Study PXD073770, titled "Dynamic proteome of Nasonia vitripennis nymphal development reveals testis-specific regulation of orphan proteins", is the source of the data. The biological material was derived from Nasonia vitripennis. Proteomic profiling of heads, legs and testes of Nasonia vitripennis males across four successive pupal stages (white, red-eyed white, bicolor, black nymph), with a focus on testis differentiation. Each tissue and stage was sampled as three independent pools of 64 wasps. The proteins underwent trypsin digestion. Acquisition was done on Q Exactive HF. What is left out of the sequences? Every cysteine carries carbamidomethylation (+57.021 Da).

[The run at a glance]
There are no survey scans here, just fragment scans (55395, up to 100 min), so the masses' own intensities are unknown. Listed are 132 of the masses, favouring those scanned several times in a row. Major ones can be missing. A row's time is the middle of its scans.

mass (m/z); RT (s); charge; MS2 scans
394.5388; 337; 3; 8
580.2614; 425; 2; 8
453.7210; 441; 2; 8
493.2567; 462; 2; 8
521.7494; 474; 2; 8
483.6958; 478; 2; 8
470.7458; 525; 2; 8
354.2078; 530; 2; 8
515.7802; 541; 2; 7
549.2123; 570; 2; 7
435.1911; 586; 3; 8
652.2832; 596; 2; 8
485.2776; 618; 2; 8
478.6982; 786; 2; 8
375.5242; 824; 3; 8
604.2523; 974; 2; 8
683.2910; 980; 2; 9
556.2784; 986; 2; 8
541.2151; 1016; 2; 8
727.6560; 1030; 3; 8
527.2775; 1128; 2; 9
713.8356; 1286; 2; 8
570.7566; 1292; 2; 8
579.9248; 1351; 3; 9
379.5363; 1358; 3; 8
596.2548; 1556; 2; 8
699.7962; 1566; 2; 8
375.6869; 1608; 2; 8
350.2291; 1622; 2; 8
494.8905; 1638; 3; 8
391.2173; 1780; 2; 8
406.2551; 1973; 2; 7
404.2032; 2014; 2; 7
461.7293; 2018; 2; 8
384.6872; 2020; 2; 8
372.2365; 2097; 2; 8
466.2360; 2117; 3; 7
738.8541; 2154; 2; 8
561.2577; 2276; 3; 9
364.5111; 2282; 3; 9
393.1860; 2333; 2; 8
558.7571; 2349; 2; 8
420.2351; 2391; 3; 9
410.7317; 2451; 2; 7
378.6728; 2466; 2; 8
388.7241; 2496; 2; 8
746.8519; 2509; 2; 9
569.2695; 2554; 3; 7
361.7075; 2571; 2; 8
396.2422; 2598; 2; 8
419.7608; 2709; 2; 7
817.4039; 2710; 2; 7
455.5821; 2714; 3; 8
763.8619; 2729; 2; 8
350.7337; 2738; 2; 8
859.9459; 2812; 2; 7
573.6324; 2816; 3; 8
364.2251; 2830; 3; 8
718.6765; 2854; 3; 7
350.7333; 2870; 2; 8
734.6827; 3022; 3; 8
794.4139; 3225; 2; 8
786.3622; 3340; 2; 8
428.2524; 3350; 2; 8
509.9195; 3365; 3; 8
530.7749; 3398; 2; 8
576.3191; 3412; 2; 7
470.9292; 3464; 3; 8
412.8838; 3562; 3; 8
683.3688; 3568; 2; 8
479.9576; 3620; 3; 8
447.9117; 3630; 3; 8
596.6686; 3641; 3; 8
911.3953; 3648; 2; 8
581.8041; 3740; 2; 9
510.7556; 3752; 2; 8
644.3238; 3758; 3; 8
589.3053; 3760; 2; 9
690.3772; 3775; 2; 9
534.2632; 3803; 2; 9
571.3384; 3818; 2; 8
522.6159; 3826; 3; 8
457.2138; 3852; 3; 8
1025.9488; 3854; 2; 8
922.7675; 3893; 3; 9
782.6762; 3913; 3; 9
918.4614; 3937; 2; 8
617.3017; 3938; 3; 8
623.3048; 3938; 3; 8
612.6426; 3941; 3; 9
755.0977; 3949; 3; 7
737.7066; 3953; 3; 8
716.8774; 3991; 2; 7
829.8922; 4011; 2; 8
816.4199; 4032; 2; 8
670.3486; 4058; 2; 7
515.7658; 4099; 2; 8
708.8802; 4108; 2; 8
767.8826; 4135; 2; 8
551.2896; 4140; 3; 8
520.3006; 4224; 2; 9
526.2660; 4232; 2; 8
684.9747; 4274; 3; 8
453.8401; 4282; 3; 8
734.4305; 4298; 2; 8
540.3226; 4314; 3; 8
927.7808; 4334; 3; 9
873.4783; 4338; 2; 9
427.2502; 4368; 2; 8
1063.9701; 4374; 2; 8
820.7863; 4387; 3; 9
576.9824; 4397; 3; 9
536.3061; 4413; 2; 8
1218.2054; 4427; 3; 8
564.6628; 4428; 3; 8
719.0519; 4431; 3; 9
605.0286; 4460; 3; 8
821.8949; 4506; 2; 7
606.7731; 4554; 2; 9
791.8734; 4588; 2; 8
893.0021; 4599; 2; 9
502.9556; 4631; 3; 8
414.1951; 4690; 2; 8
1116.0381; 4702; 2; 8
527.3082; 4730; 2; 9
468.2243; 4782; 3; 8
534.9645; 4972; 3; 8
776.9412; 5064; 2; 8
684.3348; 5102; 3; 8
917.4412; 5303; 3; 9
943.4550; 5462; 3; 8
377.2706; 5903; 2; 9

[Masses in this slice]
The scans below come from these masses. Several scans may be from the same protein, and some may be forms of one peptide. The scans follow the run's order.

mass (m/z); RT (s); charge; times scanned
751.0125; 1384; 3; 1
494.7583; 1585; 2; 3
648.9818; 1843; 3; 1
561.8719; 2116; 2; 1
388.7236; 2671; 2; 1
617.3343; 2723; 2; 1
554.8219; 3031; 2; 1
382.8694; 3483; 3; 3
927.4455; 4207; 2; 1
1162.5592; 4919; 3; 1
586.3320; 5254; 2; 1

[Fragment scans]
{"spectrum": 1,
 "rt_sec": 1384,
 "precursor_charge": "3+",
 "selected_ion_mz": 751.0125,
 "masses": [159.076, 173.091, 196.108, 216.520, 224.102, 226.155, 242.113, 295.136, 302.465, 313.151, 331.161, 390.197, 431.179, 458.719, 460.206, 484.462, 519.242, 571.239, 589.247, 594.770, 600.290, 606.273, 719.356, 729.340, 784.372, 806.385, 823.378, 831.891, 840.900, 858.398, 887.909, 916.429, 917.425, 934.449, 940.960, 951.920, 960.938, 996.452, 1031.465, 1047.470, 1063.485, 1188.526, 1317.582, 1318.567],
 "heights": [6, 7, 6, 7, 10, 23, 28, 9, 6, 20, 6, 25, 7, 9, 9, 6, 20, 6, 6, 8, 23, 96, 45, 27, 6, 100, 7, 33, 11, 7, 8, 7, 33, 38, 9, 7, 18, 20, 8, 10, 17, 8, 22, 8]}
Match: GTTAEEPKSESAEQSLSENEK
Chance of being right: 99%
Marked peaks: y7 806.385; y5 606.273; y6 719.356; y8 934.449; y8-17 917.425; y15(2+) 831.891; b3-18 242.113; y3 390.197; internal-PK 226.155; b13 1317.582; b4-18 313.151; y18(2+) 996.452; y4 519.242; y17(2+) 960.938; y9 1063.485; b5 460.206; y8-18(2+) 458.719; b12 1188.526; b12(2+) 594.770; y16-17(2+) 887.909; y17-18(2+) 951.920; internal-TA 173.091; b16(2+) 823.378; internal-TAEE 431.179; y8-18 916.429; b2 159.076; b4 331.161; b6-18 571.239; b6 589.247

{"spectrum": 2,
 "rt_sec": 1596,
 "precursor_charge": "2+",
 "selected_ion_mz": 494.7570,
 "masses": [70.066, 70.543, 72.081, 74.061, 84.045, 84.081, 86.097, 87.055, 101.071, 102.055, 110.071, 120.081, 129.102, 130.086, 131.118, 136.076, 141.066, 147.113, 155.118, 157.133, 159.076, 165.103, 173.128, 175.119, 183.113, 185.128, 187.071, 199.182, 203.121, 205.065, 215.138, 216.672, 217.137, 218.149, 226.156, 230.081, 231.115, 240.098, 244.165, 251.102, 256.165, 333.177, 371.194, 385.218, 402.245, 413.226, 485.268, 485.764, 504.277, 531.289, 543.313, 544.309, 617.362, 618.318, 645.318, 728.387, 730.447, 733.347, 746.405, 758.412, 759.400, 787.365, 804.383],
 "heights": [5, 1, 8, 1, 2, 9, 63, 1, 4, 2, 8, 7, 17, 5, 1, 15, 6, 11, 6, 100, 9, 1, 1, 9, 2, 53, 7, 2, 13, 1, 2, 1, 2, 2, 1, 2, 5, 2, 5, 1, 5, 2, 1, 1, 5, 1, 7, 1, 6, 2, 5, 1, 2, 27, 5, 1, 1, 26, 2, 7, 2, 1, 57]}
Match: ALADSENLR
Chance of being right: 99%
Marked peaks: a2 157.133; imm. L/I 86.097; y7 804.383; b2 185.128; y5 618.318; y6 733.347; y1 175.119; internal-AD-28 159.076; internal-AD 187.071; y3 402.245; b3 256.165; imm. E-18 84.045; y4 531.289; imm. E 102.055; y7-17 787.365; y3-17 385.218; b4 371.194; imm. N 87.055

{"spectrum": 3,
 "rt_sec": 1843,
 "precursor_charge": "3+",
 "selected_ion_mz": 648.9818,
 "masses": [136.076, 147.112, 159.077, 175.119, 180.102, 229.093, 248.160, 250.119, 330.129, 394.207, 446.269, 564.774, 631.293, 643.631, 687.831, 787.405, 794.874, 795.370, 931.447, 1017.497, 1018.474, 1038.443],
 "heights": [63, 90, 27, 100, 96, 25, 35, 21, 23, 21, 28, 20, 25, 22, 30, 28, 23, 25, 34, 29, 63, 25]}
Match: NNKDVDLEETHGTLMTK
Chance of being right: 90%
Marked peaks: y1 147.112; y2 248.160; y12(2+) 687.831; y9 1017.497; y7 787.405; b2 229.093; y14(2+) isotope 795.370; y14(2+) 794.874; internal-DVD 330.129; y7(2+) 394.207; y10-18(2+) 564.774

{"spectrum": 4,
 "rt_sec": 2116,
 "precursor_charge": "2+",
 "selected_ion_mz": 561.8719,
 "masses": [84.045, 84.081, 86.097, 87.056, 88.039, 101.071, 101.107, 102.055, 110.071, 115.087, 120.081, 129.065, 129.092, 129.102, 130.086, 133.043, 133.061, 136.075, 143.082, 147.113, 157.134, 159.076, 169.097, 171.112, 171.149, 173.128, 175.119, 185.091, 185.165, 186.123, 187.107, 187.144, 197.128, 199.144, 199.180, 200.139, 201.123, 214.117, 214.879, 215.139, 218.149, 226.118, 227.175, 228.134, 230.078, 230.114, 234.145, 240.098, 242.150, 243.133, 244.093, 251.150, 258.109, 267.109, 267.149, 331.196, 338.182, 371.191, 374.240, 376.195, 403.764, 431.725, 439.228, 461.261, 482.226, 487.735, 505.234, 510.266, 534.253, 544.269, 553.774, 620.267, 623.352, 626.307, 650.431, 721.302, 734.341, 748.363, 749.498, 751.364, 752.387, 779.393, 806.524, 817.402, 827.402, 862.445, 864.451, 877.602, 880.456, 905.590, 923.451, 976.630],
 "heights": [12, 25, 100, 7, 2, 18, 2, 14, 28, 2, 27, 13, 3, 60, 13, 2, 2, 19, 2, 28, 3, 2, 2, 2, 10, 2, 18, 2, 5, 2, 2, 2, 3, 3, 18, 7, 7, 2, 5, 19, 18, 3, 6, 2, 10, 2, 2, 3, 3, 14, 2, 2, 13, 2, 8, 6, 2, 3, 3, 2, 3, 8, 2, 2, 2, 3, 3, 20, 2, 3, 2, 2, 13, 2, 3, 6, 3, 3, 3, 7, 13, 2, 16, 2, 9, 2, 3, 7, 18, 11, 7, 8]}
Match: IVRPALVGVAK
Chance of being right: 98%
Marked peaks: imm. L/I 86.097; y1-18 129.102; y1 147.113; imm. K-17 84.081; y2 218.149; b8 806.524; y1-17 130.086; b9 905.590; b10 976.630; y2-17 201.123; a9 877.602; y2-18 200.139; a2 185.165; y4 374.240; b6 650.431; b8(2+) 403.764; b7 749.498; internal-GVA 228.134; imm. K 101.107
Likely also present: LEQEIATYR (2+), giving y1 175.119; b2 243.133; y2 338.182; b3 371.191; y3 439.228; y4 510.266; y5 623.352; y6 752.387; y7 880.456

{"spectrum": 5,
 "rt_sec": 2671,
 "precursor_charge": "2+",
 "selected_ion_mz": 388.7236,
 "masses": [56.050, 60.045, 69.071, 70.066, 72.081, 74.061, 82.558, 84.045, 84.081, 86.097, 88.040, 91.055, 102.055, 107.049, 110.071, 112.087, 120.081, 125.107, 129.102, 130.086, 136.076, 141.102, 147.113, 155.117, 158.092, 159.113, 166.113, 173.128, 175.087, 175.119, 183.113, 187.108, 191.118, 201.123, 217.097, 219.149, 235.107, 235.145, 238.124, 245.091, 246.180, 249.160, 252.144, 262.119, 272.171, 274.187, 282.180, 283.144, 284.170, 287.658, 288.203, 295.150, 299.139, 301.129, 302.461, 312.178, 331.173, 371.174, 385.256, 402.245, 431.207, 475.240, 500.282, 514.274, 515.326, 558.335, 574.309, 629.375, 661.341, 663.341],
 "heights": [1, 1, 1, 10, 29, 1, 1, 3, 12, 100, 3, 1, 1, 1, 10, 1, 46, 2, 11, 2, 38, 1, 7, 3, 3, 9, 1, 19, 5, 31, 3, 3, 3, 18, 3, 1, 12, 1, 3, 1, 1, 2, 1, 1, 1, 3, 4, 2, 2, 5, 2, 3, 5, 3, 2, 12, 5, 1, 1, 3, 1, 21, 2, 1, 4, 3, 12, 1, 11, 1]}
Match: unassigned

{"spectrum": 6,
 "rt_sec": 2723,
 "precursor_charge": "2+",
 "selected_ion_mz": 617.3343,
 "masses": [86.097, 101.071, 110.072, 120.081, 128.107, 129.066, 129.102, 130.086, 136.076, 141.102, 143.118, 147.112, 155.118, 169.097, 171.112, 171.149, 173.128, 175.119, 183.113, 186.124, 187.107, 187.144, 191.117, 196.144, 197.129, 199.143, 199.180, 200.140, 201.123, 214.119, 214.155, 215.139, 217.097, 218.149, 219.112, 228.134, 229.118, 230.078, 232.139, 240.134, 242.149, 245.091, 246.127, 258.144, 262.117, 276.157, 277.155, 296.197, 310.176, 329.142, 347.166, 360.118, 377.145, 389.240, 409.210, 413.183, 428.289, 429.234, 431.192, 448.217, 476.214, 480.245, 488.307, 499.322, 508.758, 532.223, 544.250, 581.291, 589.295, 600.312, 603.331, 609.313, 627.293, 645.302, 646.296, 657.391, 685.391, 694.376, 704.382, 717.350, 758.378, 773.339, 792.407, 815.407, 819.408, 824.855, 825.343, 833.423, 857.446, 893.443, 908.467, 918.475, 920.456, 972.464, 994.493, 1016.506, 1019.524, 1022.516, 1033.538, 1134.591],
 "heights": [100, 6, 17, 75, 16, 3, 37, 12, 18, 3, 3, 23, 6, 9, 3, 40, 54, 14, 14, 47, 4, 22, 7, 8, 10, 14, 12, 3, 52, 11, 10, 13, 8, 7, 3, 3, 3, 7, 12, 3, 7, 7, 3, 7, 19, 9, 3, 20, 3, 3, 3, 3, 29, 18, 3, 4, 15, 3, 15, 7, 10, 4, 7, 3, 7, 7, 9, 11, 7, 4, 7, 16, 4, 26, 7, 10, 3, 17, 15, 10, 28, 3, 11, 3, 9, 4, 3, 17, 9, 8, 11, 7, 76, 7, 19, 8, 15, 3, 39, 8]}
Match: VTISETDVIEK
Chance of being right: 99%
Marked peaks: imm. L/I 86.097; y8 920.456; a2 173.128; b2 201.123; y9 1033.538; y1-18 129.102; y1 147.112; b3-18 296.197; y3 389.240; y7 833.423; y6 704.382; b2-18 183.113; y1-17 130.086; y2 276.157; y9-17 1016.506; y10 1134.591; y2-18 258.144; y4 488.307; y5 603.331; y9-17(2+) 508.758; internal-TDVI 429.234; y7-18 815.407
Likely also present: FNDVITSM[+15.9949]YK (2+), giving b2 262.117; y2 310.176; b3 377.145; b4 476.214; b5 589.295; y6 758.378; y7 857.446; y8 972.464

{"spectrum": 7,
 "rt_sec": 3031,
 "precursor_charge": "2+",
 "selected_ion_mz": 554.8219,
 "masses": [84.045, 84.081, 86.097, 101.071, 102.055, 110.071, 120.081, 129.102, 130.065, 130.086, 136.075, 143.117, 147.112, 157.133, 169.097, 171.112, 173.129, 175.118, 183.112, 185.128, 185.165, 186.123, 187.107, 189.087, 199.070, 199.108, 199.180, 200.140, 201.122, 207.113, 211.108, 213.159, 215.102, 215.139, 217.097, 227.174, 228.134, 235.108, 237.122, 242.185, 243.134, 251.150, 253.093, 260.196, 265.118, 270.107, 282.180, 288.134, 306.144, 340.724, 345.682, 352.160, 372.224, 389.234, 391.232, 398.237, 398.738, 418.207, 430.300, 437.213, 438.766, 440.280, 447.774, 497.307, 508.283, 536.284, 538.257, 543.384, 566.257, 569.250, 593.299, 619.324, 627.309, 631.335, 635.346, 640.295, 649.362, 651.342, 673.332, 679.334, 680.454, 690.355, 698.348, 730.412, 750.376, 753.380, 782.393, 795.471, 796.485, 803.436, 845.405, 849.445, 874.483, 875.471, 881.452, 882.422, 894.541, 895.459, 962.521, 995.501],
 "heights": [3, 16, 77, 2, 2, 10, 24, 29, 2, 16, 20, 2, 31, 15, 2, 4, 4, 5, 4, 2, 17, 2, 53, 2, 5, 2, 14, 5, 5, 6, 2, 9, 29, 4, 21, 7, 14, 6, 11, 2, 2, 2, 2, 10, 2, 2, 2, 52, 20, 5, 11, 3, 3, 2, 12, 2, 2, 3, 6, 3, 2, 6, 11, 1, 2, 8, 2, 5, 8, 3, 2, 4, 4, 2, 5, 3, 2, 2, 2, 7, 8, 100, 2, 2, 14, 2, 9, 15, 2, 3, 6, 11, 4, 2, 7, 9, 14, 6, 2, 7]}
Match: DVVDHIAVLK
Chance of being right: 99%
Marked peaks: imm. L/I 86.097; a2 187.107; y1 147.112; b2 215.102; y1-18 129.102; y1-17 130.086; imm. K-17 84.081; y7 795.471; y8 894.541; b7 750.376; b8 849.445; y8(2+) 447.774; y2 260.196; imm. H 110.071; b5 566.257; b6 679.334; y4 430.300; y5 543.384; y6(2+) 340.724; internal-VDH 352.160; internal-DHIA 437.213; b9 962.521; y2-18 242.185; y8-18(2+) 438.766; y7(2+) 398.237; y7-18(2+) 389.234; a6 651.342; a5 538.257; y9(2+) 497.307

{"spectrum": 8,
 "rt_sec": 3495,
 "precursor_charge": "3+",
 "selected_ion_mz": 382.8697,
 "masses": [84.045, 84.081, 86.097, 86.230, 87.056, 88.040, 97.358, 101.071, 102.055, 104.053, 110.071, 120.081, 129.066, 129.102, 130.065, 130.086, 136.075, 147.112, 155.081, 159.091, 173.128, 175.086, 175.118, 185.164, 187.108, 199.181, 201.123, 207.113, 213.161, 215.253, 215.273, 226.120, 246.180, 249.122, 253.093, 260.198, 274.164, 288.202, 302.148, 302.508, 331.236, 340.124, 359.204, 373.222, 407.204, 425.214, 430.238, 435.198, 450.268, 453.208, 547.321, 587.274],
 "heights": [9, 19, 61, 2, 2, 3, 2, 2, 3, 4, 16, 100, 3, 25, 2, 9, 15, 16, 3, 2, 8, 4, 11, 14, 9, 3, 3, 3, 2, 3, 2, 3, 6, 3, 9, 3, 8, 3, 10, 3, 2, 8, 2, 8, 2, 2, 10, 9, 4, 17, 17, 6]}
Match: HDSLFPGFVK
Chance of being right: 99%
Marked peaks: imm. F 120.081; imm. L/I 86.097; y1-18 129.102; imm. K-17 84.081; y5 547.321; b4 453.208; imm. H 110.071; y1 147.112; internal-FPG 302.148; b4-18 435.198; y1-17 130.086; b2 253.093; b3 340.124; internal-SL-28 173.128; y5(2+) 274.164; y2 246.180; y4 450.268; internal-SL 201.123; internal-PG 155.081; imm. D 88.040; a4 425.214

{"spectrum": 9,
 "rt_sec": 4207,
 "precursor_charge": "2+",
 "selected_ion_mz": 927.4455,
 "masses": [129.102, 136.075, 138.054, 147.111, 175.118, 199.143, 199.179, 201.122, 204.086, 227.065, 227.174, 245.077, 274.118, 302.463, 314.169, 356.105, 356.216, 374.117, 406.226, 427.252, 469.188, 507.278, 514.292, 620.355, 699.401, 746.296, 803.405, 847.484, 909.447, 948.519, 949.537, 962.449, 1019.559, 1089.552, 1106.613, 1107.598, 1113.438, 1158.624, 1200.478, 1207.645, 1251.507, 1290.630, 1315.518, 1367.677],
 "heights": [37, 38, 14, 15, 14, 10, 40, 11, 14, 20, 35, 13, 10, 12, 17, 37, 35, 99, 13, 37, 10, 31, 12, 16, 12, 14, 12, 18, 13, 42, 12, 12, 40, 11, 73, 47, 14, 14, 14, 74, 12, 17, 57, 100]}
Match: EDEICTSATNLITSATK
Chance of being right: 99%
Marked peaks: y13 1367.677; b3 374.117; y12 1207.645; y11 1106.613; y9 948.519; y10 1019.559; internal-LI-28 199.179; y1-18 129.102; b3-18 356.105; internal-LI 227.174; y5 507.278; b2-18 227.065; y8 847.484; y6 620.355; y1 147.111; b2 245.077; y4 406.226; y11-17 1089.552; b4-18 469.188; internal-IC 274.118

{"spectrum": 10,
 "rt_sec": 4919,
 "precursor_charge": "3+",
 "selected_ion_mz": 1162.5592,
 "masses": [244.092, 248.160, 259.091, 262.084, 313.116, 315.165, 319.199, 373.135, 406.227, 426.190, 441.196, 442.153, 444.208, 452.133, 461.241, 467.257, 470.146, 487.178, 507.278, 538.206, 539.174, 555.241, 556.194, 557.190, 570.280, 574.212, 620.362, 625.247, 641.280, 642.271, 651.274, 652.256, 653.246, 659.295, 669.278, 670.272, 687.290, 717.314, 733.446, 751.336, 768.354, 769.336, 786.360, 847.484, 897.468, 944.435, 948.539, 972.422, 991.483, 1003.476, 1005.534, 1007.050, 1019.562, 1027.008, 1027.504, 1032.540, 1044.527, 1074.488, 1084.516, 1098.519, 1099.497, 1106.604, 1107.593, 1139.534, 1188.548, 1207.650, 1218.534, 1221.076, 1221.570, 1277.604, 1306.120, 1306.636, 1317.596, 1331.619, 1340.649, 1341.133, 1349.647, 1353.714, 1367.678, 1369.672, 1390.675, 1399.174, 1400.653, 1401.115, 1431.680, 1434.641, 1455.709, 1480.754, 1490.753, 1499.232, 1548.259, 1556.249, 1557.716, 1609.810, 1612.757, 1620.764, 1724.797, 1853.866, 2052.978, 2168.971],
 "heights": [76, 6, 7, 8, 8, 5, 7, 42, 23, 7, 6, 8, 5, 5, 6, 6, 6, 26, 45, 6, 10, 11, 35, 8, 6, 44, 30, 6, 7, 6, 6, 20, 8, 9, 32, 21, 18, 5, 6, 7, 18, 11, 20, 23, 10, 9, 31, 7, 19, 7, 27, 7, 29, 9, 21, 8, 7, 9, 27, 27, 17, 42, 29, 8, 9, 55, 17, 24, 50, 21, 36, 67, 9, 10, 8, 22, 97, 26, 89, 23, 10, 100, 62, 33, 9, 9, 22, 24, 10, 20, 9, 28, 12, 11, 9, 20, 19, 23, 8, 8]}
Match: NEENSIVSGLCIDAKEDEICTSATNLITSATK at M+2
Chance of being right: 99%
Marked peaks: y26(2+) 1399.174; y25(2+) 1349.647; y13 1367.678; b2 244.092; y12 1207.650; y22(2+) isotope 1221.570; y5 507.278; b5 574.212; b3 373.135; y11 1106.604; y24(2+) 1306.120; b5-18 556.194; b6-18 669.278; y9 948.539; y6 620.362; y10 1019.562; y29(2+) 1556.249; y20(2+) 1084.516; b4 487.178; y22(2+) 1221.076; y14 1480.754; y17 1853.866; y8 847.484; y4 406.227; y25-17(2+) 1341.133; y27(2+) 1455.709; y23(2+) 1277.604; y19(2+) isotope 1027.504; b6-17 670.272; b7 786.360; y30(2+) 1620.764; y28(2+) 1499.232; y18(2+) 991.483; b6 687.290; b7-18 768.354; b7-17 769.336; y15 1609.810; y26-17(2+) 1390.675; y28-17(2+) 1490.753; y19(2+) 1027.008; a6 659.295; b15-18 1612.757; y25-18(2+) 1340.649; y19 2052.978; internal-CT 262.084; b5-17 557.190; internal-EE 259.091; y3 319.199; y2 248.160; b4-17 470.146; y7 733.446; internal-NSI 315.165; internal-ENSI 444.208

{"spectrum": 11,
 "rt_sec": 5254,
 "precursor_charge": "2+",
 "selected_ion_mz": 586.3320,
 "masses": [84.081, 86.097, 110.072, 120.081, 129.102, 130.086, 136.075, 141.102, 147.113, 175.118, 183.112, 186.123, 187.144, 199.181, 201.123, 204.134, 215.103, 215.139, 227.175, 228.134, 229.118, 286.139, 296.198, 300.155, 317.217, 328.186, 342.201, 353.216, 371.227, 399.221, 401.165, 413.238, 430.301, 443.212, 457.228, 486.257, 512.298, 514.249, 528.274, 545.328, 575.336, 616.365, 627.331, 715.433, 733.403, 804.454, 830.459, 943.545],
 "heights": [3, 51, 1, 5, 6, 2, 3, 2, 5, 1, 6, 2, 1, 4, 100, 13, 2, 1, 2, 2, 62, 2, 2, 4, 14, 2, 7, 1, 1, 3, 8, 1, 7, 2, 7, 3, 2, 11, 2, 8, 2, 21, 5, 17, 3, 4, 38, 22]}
Match: DLLDVADILGK
Chance of being right: 99%
Marked peaks: a2 201.123; b2 229.118; imm. L/I 86.097; y8 830.459; y9 943.545; y6 616.365; y7 715.433; y3 317.217; y2 204.134; internal-DVAD 401.165; y5 545.328; y4 430.301; b3 342.201; b4 457.228; y1-18 129.102; b6 627.331; y1 147.113; internal-ADI 300.155; internal-LL-28 199.181; internal-LDVA 399.221; imm. K-17 84.081; internal-LL 227.175; y2-18 186.123; internal-LDV 328.186; y1-17 130.086; internal-DVA 286.139; internal-DV 215.103; internal-ADIL 413.238

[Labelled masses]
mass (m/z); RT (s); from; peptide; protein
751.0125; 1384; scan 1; GTTAEEPKSESAEQSLSENEK; GrpE protein homolog (A0A7M7G9P7)
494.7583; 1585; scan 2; ALADSENLR; GrpE protein homolog (A0A7M7G9P7)
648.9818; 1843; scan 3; NNKDVDLEETHGTLMTK; Eukaryotic translation initiation factor 4 gamma 3-like (A0A7M6UG08)
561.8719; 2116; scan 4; IVRPALVGVAK; GrpE protein homolog (A0A7M7G9P7)
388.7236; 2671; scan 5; unassigned; -
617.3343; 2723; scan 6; VTISETDVIEK; Eukaryotic translation initiation factor 4 gamma 3-like (A0A7M6UG08)
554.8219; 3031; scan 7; DVVDHIAVLK; Eukaryotic translation initiation factor 4 gamma 3-like (A0A7M6UG08)
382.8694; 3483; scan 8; HDSLFPGFVK; Eukaryotic translation initiation factor 4 gamma 3-like (A0A7M6UG08)
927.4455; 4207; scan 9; EDEICTSATNLITSATK; Eukaryotic translation initiation factor 4 gamma 3-like (A0A7M6UG08)
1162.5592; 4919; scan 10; NEENSIVSGLCIDAKEDEICTSATNLITSATK at M+2; Eukaryotic translation initiation factor 4 gamma 3-like (A0A7M6UG08)
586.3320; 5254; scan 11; DLLDVADILGK; GrpE protein homolog (A0A7M7G9P7)

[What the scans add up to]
- Scans 1, 2, 4 and 11: 4 peptides of GrpE protein homolog (100115704, A0A7M7G9P7). These scans cover residues 46-66, 96-104, 125-135 and 220-230 of its 231 residues.
- Scans 3, 6, 7, 8, 9 and 10: 6 peptides of Eukaryotic translation initiation factor 4 gamma 3-like (A0A7M6UG08). These scans cover residues 100-110, 112-138, 154-185 and 260-269 of its 1131 residues.